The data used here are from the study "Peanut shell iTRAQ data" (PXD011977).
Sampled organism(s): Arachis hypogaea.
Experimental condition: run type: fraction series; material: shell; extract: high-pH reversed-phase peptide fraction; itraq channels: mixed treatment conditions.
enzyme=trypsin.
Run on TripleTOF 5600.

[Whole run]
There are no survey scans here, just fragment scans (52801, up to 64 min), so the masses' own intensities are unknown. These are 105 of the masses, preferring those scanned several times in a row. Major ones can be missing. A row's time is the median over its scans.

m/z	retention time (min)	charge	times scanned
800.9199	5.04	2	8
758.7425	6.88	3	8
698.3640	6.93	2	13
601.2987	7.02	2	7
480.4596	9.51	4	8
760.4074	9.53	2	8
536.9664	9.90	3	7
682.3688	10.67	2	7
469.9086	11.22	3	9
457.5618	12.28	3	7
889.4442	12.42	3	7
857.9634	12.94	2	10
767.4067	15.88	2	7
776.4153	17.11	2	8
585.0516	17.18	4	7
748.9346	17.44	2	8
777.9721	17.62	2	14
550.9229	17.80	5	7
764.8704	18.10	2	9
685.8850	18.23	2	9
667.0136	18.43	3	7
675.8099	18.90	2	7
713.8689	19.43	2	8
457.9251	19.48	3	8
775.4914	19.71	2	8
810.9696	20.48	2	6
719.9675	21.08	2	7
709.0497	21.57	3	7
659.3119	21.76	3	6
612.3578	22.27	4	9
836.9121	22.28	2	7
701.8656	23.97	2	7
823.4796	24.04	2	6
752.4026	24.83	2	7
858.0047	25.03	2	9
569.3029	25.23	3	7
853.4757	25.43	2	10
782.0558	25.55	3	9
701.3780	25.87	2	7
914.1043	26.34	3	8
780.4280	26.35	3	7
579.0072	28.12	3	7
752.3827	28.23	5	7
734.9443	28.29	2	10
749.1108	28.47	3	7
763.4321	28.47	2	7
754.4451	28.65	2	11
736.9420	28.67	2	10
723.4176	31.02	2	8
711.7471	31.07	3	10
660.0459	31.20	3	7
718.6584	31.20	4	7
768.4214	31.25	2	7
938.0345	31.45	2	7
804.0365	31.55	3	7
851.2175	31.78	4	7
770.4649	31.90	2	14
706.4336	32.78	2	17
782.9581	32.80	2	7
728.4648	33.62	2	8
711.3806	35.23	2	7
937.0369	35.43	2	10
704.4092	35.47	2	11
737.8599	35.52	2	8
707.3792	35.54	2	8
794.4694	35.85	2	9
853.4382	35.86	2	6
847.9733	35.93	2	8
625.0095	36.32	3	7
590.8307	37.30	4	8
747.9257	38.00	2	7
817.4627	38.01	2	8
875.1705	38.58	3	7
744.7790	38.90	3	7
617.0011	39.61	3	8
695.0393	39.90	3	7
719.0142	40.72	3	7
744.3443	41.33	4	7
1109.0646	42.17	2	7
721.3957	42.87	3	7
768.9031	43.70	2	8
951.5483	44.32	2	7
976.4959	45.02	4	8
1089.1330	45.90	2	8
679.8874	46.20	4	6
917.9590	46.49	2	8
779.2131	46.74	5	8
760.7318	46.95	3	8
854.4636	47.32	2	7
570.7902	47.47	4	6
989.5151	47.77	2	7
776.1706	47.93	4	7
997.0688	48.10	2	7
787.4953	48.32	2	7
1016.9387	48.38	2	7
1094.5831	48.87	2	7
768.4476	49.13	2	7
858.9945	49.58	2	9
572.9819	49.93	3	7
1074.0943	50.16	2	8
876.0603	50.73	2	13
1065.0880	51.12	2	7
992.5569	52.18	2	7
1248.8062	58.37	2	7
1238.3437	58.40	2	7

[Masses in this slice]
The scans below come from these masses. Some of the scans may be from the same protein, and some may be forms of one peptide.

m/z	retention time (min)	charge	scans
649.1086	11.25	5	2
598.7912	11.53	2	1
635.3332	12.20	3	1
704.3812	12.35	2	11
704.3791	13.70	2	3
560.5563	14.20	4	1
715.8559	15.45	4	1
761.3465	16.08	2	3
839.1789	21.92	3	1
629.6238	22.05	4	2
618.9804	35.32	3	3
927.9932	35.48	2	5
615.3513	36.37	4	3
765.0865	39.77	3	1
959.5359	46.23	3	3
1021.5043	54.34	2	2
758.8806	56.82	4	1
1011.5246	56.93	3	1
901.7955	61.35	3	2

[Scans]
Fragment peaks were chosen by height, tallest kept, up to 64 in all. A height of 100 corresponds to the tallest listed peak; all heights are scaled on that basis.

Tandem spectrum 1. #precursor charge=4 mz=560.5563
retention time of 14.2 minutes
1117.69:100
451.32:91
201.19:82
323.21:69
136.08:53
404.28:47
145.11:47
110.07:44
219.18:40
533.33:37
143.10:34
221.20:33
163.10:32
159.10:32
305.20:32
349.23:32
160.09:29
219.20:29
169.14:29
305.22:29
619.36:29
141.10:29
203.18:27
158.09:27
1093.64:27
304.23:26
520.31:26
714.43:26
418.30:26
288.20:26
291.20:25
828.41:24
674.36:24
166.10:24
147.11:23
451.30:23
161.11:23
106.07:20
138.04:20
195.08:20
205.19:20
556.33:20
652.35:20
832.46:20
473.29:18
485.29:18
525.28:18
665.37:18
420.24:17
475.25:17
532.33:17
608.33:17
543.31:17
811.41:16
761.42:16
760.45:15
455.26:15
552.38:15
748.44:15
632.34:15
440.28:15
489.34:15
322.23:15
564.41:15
Call: no peptide assigned

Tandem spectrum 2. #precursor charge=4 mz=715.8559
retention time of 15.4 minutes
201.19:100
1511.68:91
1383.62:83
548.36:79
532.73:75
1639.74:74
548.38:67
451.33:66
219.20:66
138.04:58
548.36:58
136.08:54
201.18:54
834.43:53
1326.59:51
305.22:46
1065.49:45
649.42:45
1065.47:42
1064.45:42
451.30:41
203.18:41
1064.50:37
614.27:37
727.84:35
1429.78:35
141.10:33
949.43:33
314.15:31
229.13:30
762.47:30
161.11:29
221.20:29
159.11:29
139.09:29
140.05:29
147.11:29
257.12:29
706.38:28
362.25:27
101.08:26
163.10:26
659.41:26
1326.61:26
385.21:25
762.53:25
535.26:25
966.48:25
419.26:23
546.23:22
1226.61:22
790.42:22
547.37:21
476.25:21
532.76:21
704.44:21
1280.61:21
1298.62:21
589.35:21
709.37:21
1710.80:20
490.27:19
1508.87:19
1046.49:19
Call: [+304.2054]-REEDDDYVGAGAGASSDVLTPK[+304.2054]
Match probability: 0.99
Annotated peaks: b(11) 1511.68, b(9) 1383.62, b(13) 1639.74, y(1) 451.33, y(2) 548.36, immonium Y 136.08, b(4) 834.43, b(6) M+1 1065.49, y(3) 649.42, b(6) 1064.50, b(7)++ 614.27, b(10)++ 727.84, int(GAGA) 257.12, b(8) 1326.61, a(8) 1298.62, b(14) 1710.80, b(6)-H2O 1046.49

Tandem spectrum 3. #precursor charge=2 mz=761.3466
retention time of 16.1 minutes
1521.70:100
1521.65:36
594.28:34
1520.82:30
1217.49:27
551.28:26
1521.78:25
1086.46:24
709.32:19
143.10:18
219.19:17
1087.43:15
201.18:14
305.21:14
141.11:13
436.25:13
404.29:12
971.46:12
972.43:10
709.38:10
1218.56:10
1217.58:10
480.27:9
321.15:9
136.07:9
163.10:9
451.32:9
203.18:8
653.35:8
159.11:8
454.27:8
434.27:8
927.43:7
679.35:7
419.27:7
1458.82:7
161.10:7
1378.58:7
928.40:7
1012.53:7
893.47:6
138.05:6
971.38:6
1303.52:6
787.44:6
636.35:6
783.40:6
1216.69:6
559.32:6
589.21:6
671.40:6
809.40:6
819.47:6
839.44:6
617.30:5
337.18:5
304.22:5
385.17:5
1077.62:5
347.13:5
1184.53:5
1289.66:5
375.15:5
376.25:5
Call: [+304.2054]-MN[+0.9840]FDDNAAYR
Match probability: 0.70
Annotated peaks: precursor 1521.70, b(2) 551.28, y(9) 1086.46, y(6) 709.32, tag ion 305.21, b(1) 436.25, y(4) 480.27, immonium Y 136.07, b(5) 928.40, b(8) 1184.53

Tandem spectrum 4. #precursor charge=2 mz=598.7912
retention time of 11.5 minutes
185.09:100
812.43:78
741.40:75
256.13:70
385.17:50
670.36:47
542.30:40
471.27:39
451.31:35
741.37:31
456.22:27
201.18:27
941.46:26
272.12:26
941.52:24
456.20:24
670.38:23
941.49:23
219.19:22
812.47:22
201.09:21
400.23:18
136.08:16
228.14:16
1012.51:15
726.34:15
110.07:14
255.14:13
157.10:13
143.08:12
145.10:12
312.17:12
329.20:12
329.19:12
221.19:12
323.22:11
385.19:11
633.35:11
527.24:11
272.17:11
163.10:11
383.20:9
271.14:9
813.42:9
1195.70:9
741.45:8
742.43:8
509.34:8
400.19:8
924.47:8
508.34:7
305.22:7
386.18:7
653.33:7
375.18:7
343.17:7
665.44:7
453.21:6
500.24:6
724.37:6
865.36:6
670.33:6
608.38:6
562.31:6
Call: [+42.0106]-AAAEAAQAAAGPR
Match probability: 0.99
Annotated peaks: b(2) 185.09, y(9) 812.43, y(8) 741.40, b(3) 256.13, b(4) 385.17, y(7) 670.36, y(6) 542.30, y(5) 471.27, int(AAE) 272.12, y(10) 941.49, int(AE) 201.09, y(4) 400.23, a(3) 228.14, y(11) 1012.51, b(8) 726.34, y(2)-NH3 255.14, a(2) 157.10, int(AA) 143.08, y(3)-NH3 312.17, y(3) 329.19, b(6) 527.24, y(2) 272.17, y(4)-NH3 383.20, y(7)-NH3 653.33, y(8)-NH3 724.37

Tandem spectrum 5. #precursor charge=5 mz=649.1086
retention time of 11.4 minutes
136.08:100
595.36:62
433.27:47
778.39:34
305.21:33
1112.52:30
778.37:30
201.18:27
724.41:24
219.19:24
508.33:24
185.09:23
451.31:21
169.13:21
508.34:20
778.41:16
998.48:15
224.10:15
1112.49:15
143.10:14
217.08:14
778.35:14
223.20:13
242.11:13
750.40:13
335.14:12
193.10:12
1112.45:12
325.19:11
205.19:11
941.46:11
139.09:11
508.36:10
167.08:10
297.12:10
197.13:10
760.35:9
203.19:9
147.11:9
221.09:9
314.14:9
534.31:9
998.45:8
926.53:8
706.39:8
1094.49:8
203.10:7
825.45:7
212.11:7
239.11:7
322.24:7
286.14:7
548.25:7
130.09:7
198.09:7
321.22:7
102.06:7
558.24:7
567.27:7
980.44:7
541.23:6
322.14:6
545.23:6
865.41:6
Call: [+304.2054]-QTDEYGNPVQQGGGTTGYGTTTESGK[+304.2054]
Match probability: 0.90
Annotated peaks: immonium Y 136.08, y(3) 595.36, b(1) 433.27, b(4) 778.39, b(7) 1112.52, y(4) 724.41, y(1) 451.31, int(PV-CO) 169.13, y(2) 508.34, b(6) 998.48, int(TD) 217.08, int(YGN) 335.14, b(5) 941.46, int(PV) 197.13, int(YG) 221.09, b(2) 534.31, y(6) 926.53, b(7)-H2O 1094.49, y(5) 825.45, int(TGY) 322.14

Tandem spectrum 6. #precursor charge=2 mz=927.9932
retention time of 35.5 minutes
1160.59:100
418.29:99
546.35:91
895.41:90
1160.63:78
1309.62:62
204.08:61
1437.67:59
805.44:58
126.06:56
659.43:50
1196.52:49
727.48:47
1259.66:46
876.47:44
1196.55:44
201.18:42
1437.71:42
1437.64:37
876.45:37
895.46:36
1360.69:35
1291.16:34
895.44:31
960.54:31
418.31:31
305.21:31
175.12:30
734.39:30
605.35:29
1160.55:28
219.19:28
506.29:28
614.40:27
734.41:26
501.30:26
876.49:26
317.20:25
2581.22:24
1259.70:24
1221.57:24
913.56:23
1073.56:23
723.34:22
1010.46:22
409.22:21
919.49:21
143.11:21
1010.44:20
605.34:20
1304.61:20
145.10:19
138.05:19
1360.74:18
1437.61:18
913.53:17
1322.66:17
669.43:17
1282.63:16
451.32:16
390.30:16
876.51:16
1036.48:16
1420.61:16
Call: [+304.2054]-LQIWDTAGQESFR
Match probability: 0.99
Annotated peaks: b(1) 418.29, b(2) 546.35, y(11) 1309.62, y(12) 1437.67, b(3) 659.43, y(10) 1196.52, y(8) 895.44, b(5) 960.54, tag ion 305.21, y(1) 175.12, y(6) 723.34, y(9) 1010.46, y(3) 409.22, precursor-NH3++ 919.49, a(1) 390.30

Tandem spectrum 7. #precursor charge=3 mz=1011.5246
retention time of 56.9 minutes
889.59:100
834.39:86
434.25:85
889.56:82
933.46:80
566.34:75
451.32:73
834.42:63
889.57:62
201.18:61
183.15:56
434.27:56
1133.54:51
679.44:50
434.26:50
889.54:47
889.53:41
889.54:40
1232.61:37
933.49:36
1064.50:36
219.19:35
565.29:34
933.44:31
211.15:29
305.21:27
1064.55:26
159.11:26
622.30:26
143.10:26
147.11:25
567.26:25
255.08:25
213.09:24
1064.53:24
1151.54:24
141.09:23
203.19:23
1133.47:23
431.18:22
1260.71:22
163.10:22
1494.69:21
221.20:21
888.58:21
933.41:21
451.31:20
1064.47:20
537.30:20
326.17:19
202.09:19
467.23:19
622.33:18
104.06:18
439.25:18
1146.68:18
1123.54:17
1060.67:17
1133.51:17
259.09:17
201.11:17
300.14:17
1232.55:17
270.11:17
Call: [+304.2054]-EMGPDVMSVEDFMNSGLPLLDK[+304.2054]
Match probability: 0.99
Annotated peaks: b(5) 834.39, b(6) 933.46, y(2) 566.34, y(1) 451.32, y(5) 889.57, b(8)-H2O 1133.54, y(3) 679.44, b(1) 434.26, b(9)-H2O 1232.61, b(7) 1064.50, b(2) 565.29, tag ion 305.21, b(8) 1151.54, int(SVED) 431.18, b(11) 1494.69, a(2) 537.30, immonium M 104.06, a(8) 1123.54, int(GPD) 270.11

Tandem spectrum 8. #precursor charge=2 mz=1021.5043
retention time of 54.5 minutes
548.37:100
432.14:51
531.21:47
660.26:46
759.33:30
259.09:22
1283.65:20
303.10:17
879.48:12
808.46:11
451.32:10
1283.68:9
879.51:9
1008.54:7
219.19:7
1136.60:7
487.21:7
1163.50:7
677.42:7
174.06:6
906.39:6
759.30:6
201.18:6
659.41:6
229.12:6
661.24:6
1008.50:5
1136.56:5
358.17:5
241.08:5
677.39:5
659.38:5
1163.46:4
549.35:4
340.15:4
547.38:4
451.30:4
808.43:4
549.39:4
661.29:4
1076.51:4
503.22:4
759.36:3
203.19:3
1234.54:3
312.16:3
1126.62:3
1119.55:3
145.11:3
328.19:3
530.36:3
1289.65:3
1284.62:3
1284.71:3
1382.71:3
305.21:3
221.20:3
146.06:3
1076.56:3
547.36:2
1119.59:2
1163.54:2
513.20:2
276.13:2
Call: [+42.0106]-MEEVEVFQEAMEPK[+304.2054]
Match probability: 0.99
Annotated peaks: y(2) 548.37, b(3) 432.14, b(4) 531.21, b(5) 660.26, b(6) 759.33, int(EE) 259.09, y(8) 1283.65, b(2) 303.10, y(5) 879.48, y(4) 808.46, y(1) 451.32, y(6) 1008.54, y(7) 1136.60, int(EEVE) 487.21, b(9) 1163.50, y(3) 677.42, b(1) 174.06, b(7) 906.39, y(3)-H2O 659.41, int(EV) 229.12, int(EE-H2O) 241.08, a(4) 503.22, b(10) 1234.54, y(7)-NH3 1119.55, int(VEV) 328.19, y(2)-H2O 530.36, y(9) 1382.71, a(1) 146.06, b(4)-H2O 513.20, int(FQ) 276.13

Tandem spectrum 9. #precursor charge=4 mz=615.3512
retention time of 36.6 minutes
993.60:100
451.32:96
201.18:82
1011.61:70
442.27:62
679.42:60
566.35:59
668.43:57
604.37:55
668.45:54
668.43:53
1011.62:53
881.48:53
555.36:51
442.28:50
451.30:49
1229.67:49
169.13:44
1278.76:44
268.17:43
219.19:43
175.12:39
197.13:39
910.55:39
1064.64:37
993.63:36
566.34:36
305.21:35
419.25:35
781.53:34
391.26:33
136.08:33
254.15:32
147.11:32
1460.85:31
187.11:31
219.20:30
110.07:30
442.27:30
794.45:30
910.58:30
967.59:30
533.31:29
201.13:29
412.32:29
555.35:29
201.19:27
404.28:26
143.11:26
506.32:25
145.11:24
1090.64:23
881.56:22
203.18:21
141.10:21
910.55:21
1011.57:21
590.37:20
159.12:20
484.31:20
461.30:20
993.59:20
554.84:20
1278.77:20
Call: [+304.2054]-HILLETPVALSVSDLDK[+304.2054]
Match probability: 0.99
Annotated peaks: b(6)-H2O 993.60, y(1) 451.32, b(6) 1011.61, y(3) 679.42, y(2) 566.35, b(8)++ 604.37, b(3) 668.45, y(5) 881.48, b(2) 555.36, int(PVA) 268.17, b(4) 781.53, b(4)++ 391.26, b(11)-H2O 1460.85, immonium H 110.07, b(1) 442.27, y(4) 794.45, b(5) 910.58, b(7)-H2O 1090.64, b(7)++ 554.84, b(9) 1278.77

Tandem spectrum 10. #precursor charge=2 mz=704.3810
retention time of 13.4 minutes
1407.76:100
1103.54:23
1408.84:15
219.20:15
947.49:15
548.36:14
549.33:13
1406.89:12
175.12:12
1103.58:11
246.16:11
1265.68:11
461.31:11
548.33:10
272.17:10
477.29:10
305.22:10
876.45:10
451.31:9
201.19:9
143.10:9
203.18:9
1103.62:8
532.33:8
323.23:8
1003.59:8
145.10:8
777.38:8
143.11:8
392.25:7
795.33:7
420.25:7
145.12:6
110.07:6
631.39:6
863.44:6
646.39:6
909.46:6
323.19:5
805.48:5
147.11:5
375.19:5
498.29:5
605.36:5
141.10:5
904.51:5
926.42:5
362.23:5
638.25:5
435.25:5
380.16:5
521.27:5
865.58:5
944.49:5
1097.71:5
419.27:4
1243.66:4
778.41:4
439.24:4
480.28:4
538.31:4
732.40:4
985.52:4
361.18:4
Call: [+304.2054]-GVAVSSVEEAR
Match probability: 0.90
Annotated peaks: y(9) 947.49, y(1) 175.12, y(2) 246.16, b(2) 461.31, tag ion 305.22, y(8) 876.45, y(7) 777.38, b(6) 805.48, y(3) 375.19

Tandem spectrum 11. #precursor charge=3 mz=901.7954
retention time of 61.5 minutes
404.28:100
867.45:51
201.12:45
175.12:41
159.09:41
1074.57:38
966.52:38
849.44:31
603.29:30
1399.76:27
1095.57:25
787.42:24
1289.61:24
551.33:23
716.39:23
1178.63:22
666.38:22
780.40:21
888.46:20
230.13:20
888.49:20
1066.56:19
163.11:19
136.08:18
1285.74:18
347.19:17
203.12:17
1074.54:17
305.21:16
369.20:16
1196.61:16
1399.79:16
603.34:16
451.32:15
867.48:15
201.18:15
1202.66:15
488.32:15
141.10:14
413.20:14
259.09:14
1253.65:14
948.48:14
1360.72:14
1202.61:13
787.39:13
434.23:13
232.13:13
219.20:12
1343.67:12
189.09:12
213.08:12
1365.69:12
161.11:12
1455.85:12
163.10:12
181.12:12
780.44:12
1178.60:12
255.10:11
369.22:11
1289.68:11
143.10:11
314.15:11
Call: [+304.2054]-VFDNSVETFASGAWTALGNAWR
Match probability: 0.99
Annotated peaks: b(1) 404.28, b(5) 867.45, y(1) 175.12, immonium W 159.09, b(6) 966.52, b(5)-H2O 849.44, y(5) 603.29, b(7) 1095.57, y(7) 787.42, y(6) 716.39, b(3) 666.38, b(4) 780.40, y(8) 888.46, y(9) 1074.54, b(8) 1196.61, y(11) 1202.61, b(9) 1343.67, b(8)-H2O 1178.60

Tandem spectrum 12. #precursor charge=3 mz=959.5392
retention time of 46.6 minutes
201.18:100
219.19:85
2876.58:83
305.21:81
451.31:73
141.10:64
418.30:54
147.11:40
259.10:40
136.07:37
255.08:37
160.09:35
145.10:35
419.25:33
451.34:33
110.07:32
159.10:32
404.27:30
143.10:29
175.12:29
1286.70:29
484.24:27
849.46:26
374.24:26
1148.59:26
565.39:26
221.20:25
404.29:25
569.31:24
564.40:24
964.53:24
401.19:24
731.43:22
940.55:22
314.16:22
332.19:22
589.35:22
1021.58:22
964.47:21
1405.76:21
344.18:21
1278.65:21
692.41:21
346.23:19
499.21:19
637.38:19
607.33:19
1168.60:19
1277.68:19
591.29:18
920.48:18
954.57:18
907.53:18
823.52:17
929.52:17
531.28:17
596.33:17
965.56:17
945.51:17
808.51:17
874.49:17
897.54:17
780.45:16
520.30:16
Call: [+304.2054]-GGTSIEDLAEK[+304.2054]FPDMIIK[+304.2054]
Match probability: 0.90
Annotated peaks: precursor 2876.58, tag ion 305.21, y(1) 451.31, b(2) 419.25, b(6) 849.46, b(9) 1148.59, y(2) 564.40, b(7) 964.47, b(4) 607.33, b(12)-NH3++ 920.48, y(4) 808.51, b(3) 520.30

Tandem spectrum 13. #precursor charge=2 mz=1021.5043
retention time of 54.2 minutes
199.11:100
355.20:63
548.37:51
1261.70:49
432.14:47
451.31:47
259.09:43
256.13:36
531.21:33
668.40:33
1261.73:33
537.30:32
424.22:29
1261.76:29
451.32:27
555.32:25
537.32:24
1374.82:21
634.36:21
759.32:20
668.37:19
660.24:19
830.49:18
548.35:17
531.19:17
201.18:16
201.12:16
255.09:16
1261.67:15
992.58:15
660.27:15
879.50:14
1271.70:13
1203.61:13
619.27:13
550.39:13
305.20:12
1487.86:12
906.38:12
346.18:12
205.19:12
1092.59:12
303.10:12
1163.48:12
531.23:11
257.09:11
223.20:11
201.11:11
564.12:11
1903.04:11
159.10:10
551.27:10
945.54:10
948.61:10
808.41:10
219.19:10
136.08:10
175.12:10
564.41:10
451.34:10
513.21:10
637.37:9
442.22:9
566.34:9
Same precursor as scan 8 and at about the same time. Recurring here: that scan's b(3), b(4), b(5), b(6), b(7), b(9), y(1) and y(2).
Call: [+42.0106]-MEEVEVFQEAMEPK[+304.2054]
Match probability: 0.99
Annotated peaks: y(2) 548.37, b(3) 432.14, b(4) 531.21, y(1) 451.32, b(6) 759.32, b(5) 660.24, y(5) 879.50, b(7) 906.38, b(2) 303.10, b(9) 1163.48, b(4)-H2O 513.21

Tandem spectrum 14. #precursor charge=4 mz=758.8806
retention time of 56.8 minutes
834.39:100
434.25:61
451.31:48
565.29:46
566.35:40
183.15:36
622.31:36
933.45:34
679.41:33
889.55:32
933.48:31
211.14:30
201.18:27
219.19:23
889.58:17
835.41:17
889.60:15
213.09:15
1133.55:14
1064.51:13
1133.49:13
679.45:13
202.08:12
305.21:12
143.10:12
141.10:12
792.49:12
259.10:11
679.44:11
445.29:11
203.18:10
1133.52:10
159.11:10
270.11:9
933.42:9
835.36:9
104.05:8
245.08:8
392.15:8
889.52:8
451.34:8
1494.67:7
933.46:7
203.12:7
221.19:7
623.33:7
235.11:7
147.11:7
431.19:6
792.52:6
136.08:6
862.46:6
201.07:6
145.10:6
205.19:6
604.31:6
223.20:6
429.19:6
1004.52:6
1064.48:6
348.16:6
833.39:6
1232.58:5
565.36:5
Same neutral mass as scan 7, in a different charge state and at about the same time. The peaks in common include scan 7's b(5), b(6), b(7), b(11), y(1), y(2), y(3) and y(5).
Call: [+304.2054]-EMGPDVMSVEDFMNSGLPLLDK[+304.2054]
Match probability: 0.99
Annotated peaks: b(5) 834.39, b(1) 434.25, y(1) 451.31, b(2) 565.29, y(2) 566.35, int(LP-CO) 183.15, b(3) 622.31, int(LP) 211.14, y(5) 889.58, b(7) 1064.51, int(NS) 202.08, tag ion 305.21, y(3) 679.44, y(5)++ 445.29, b(8)-H2O 1133.52, immonium M 104.05, int(EDF) 392.15, b(11) 1494.67, b(6) 933.46, y(4) 792.52, b(3)-H2O 604.31, b(9)-H2O 1232.58

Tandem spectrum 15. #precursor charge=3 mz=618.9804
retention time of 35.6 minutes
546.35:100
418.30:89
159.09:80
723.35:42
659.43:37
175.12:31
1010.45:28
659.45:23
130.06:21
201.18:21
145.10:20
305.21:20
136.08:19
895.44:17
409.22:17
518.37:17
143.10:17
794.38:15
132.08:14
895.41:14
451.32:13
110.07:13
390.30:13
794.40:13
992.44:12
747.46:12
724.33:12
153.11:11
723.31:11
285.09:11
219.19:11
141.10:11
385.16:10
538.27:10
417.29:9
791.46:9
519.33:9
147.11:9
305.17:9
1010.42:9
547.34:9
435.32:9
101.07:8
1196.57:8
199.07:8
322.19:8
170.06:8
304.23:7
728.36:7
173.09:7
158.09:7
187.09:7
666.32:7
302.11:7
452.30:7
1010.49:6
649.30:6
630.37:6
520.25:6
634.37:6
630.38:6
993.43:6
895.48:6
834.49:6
Same neutral mass as scan 6, at another charge and at about the same time. Recurring here: scan 6's b(1), b(2), b(3), y(1), y(3), y(6), y(8) and y(9).
Call: [+304.2054]-LQIWDTAGQESFR
Match probability: 0.99
Annotated peaks: b(2) 546.35, b(1) 418.30, immonium W 159.09, y(6) 723.35, y(1) 175.12, y(9) 1010.45, b(3) 659.45, y(8) 895.44, y(3) 409.22, y(7) 794.38, a(1) 390.30, y(9)-H2O 992.44, y(4) 538.27, immonium Q 101.07, y(2) 322.19, int(TA) 173.09, y(1)-NH3 158.09, y(5) 666.32, y(5)-NH3 649.30, y(4)-H2O 520.25, y(9)-NH3 993.43

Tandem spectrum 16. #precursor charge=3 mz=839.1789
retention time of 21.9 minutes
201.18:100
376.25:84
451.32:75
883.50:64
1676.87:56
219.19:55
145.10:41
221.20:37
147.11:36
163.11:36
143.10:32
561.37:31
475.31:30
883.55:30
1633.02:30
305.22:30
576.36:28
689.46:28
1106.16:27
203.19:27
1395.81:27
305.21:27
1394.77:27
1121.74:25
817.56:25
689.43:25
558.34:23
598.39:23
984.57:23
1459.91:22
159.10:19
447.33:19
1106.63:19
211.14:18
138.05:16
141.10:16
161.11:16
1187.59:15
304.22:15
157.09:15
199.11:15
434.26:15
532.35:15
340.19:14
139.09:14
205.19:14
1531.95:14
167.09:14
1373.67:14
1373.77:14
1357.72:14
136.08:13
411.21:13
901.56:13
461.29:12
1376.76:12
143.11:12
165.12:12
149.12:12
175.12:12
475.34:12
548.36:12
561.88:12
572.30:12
Call: [+304.2054]-AVTLK[+304.2054]PIEATPSTFK[+304.2054]
Match probability: 0.99
Annotated peaks: b(1) 376.25, y(1) 451.32, y(5) 883.50, b(5)++ 561.37, b(10) 1633.02, b(3) 576.36, b(4) 689.46, y(10) 1394.77, b(5) 1121.74, y(2) 598.39, y(6) 984.57, a(2) 447.33, b(9) 1531.95, y(10)-H2O 1376.76, a(3) 548.36

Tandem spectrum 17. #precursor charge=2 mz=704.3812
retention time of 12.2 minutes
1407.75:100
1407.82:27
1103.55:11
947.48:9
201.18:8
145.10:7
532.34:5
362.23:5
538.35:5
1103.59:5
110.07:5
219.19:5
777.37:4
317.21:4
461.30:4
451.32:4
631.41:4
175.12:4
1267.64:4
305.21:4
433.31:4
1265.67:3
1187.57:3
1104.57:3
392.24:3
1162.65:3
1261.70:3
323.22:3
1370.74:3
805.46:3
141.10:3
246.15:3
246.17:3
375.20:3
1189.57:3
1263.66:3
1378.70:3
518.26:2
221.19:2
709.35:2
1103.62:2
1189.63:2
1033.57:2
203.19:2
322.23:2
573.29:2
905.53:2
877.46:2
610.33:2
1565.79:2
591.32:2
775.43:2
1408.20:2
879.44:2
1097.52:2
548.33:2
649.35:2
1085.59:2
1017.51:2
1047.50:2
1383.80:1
The same precursor as scan 10. Shared peaks include scan 10's b(2), y(1), y(3), y(7) and y(9).
Call: [+304.2054]-GVAVSSVEEAR
Match probability: 0.90
Annotated peaks: y(9) 947.48, b(3) 532.34, b(1) 362.23, y(7) 777.37, b(2) 461.30, b(4) 631.41, y(1) 175.12, tag ion 305.21, a(2) 433.31, b(6) 805.46, y(3) 375.20, b(8) 1033.57

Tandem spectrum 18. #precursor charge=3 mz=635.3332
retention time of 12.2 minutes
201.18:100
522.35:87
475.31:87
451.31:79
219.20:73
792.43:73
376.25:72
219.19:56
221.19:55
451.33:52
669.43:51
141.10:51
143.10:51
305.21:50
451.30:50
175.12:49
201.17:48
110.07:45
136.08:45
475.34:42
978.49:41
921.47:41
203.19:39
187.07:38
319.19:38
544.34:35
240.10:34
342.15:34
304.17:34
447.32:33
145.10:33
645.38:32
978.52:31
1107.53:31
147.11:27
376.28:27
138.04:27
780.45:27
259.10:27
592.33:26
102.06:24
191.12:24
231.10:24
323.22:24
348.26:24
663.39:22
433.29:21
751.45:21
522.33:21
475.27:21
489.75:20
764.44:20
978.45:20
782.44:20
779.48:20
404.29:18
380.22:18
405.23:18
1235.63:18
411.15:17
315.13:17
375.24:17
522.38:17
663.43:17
Call: [+304.2054]-AVSTEEGEQFAK[+304.2054]
Match probability: 0.99
Annotated peaks: y(2) 522.35, b(2) 475.31, y(1) 451.31, b(5) 792.43, b(1) 376.25, y(3) 669.43, b(7) 978.49, b(6) 921.47, b(3)-H2O 544.34, a(2) 447.32, b(4)-H2O 645.38, b(8) 1107.53, y(4)-NH3 780.45, a(1) 348.26, b(4) 663.39, a(5) 764.44

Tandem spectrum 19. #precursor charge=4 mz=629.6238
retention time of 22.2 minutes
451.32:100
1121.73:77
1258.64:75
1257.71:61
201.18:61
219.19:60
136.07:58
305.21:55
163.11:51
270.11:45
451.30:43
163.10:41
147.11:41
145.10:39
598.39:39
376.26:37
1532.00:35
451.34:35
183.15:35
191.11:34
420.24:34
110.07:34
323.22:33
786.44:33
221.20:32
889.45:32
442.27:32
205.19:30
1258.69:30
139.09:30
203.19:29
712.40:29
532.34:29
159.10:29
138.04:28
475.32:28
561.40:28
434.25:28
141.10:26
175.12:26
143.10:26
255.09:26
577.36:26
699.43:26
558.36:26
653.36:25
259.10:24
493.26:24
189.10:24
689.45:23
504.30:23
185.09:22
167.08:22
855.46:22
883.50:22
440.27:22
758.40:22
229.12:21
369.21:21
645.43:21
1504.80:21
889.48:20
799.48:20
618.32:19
Same neutral mass as scan 16, at another charge and at about the same time. Shared peaks include scan 16's b(1), b(4), b(5), y(1), y(2) and y(5).
Call: [+304.2054]-AVTLK[+304.2054]PIEATPSTFK[+304.2054]
Match probability: 0.99
Annotated peaks: y(1) 451.32, b(5) 1121.73, tag ion 305.21, y(2) 598.39, b(1) 376.26, b(9) 1532.00, y(5)++ 442.27, b(2) 475.32, y(3) 699.43, b(3)-H2O 558.36, b(4) 689.45, y(5) 883.50

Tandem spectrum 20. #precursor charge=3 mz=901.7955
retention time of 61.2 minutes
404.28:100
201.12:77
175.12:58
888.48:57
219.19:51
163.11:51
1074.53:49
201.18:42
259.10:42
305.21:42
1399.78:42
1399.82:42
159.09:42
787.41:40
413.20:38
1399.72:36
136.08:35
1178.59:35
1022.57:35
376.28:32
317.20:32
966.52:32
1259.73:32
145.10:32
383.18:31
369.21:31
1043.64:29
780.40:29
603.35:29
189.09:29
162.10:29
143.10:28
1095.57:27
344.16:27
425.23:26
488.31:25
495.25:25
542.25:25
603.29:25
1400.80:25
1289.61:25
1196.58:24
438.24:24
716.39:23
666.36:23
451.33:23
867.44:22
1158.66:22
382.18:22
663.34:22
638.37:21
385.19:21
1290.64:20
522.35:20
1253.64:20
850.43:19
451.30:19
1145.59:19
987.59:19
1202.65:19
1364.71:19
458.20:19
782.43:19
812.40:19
Same precursor as scan 11 and at about the same time. The peaks in common include that scan's b(6), b(7), y(1), y(5), y(6), y(7), y(8) and y(9).
Call: [+304.2054]-VFDNSVETFASGAWTALGNAWR
Match probability: 0.99
Annotated peaks: b(1) 404.28, y(1) 175.12, y(8) 888.48, y(9) 1074.53, immonium W 159.09, y(7) 787.41, b(8)-H2O 1178.59, a(1) 376.28, b(6) 966.52, b(7) 1095.57, y(5) 603.29, y(12) 1289.61, y(6) 716.39, b(3) 666.36, b(5) 867.44, a(3) 638.37, b(5)-NH3 850.43, y(10) 1145.59

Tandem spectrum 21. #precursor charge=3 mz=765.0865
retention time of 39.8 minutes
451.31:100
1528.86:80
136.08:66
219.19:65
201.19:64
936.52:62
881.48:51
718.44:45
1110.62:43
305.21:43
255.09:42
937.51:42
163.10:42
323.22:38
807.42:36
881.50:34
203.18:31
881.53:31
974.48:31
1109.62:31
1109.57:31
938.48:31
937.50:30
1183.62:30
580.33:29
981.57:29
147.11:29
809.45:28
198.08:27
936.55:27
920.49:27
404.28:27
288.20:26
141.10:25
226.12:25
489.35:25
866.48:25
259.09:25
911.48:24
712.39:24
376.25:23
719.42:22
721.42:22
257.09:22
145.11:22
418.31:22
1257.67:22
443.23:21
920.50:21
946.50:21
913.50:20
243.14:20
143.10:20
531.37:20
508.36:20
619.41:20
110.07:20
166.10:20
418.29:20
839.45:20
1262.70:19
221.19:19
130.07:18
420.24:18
Call: [+304.2054]-AITQYVEFVPQMEK[+304.2054] selected as M+2
Match probability: 0.85
Lower-ranked matches: [+304.2054]-AITQ[+0.9840]YVEFVPQMEK[+304.2054] selected as M+1 (0.10)
A deamidated peptide is hard to tell from a heavier isotope of the unmodified one.
Annotated peaks, taking the likeliest candidate: y(1) 451.31, immonium Y 136.08, y(5) 936.52, b(4) 718.44, b(7) M+1 1110.62, b(5) 881.50, b(7) 1109.62, b(1) 376.25, y(4) 839.45, y(4)++ 420.24

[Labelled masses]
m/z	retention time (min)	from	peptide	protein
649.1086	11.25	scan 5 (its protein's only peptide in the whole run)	[+304.2054]-QTDEYGNPVQQGGGTTGYGTTTESGK[+304.2054]	Dehydrin (A0A445D2R2) (rests on one peptide)
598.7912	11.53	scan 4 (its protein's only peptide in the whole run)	[+42.0106]-AAAEAAQAAAGPR	RNA helicase (A0A445EKL2) (rests on one peptide)
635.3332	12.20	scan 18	[+304.2054]-AVSTEEGEQFAK[+304.2054]	Ras-related protein RABB1c (A0A445DJI2)
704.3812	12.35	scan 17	[+304.2054]-GVAVSSVEEAR	Succinate--CoA ligase [ADP-forming] subunit beta, mitochondrial (A0A445EGP6)
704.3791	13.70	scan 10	[+304.2054]-GVAVSSVEEAR	Succinate--CoA ligase [ADP-forming] subunit beta, mitochondrial (A0A445EGP6)
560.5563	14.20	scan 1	unknown	-
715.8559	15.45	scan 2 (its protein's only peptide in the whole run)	[+304.2054]-REEDDDYVGAGAGASSDVLTPK[+304.2054]	Hydroxyproline-rich glycoprotein family protein (A0A445EXD7) (rests on one peptide)
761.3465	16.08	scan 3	[+304.2054]-MN[+0.9840]FDDNAAYR (uncertain)	Succinate--CoA ligase [ADP-forming] subunit beta, mitochondrial (A0A445EGP6), if the peptide is right
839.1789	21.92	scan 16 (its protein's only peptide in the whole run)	[+304.2054]-AVTLK[+304.2054]PIEATPSTFK[+304.2054]	Ureidoglycolate hydrolase (A0A445DEQ2) (rests on one peptide)
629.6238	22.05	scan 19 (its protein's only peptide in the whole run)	[+304.2054]-AVTLK[+304.2054]PIEATPSTFK[+304.2054]	Ureidoglycolate hydrolase (A0A445DEQ2) (rests on one peptide)
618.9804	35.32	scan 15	[+304.2054]-LQIWDTAGQESFR	Ras-related protein RABB1c (A0A445DJI2)
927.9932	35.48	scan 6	[+304.2054]-LQIWDTAGQESFR	Ras-related protein RABB1c (A0A445DJI2)
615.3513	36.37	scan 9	[+304.2054]-HILLETPVALSVSDLDK[+304.2054]	Uncharacterized protein (A0A445CYG4)
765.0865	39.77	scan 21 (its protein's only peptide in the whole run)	[+304.2054]-AITQYVEFVPQMEK[+304.2054] selected as M+2	RNA helicase (A0A445EKL2) (rests on one peptide)
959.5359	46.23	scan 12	[+304.2054]-GGTSIEDLAEK[+304.2054]FPDMIIK[+304.2054]	Succinate--CoA ligase [ADP-forming] subunit beta, mitochondrial (A0A445EGP6)
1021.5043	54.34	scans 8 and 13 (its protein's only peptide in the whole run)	[+42.0106]-MEEVEVFQEAMEPK[+304.2054]	AIG1-type G domain-containing protein (A0A445EC73) (rests on one peptide)
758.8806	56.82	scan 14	[+304.2054]-EMGPDVMSVEDFMNSGLPLLDK[+304.2054]	Homoserine dehydrogenase (A0A444Z2C7)
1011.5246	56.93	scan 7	[+304.2054]-EMGPDVMSVEDFMNSGLPLLDK[+304.2054]	Homoserine dehydrogenase (A0A444Z2C7)
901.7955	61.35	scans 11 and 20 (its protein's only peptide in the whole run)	[+304.2054]-VFDNSVETFASGAWTALGNAWR	DUF7798 domain-containing protein (A0A445B0P0) (rests on one peptide)

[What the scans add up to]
- Scans 4 and 21: 2 peptides of RNA helicase (Ahy_A01g000500, A0A445EKL2). These scans cover residues 2-14 and 715-728 of its 1177 residues.
- Scans 6, 15 and 18: 2 peptides of Ras-related protein RABB1c (Ahy_A04g021041, A0A445DJI2). These scans cover residues 57-69 and 128-139 of its 211 residues.
- Scans 10, 12 and 17: 2 peptides of Succinate--CoA ligase [ADP-forming] subunit beta, mitochondrial (Ahy_A02g009260, A0A445EGP6). These scans cover residues 49-59 and 164-181 of its 421 residues. Scan 3 may belong here too.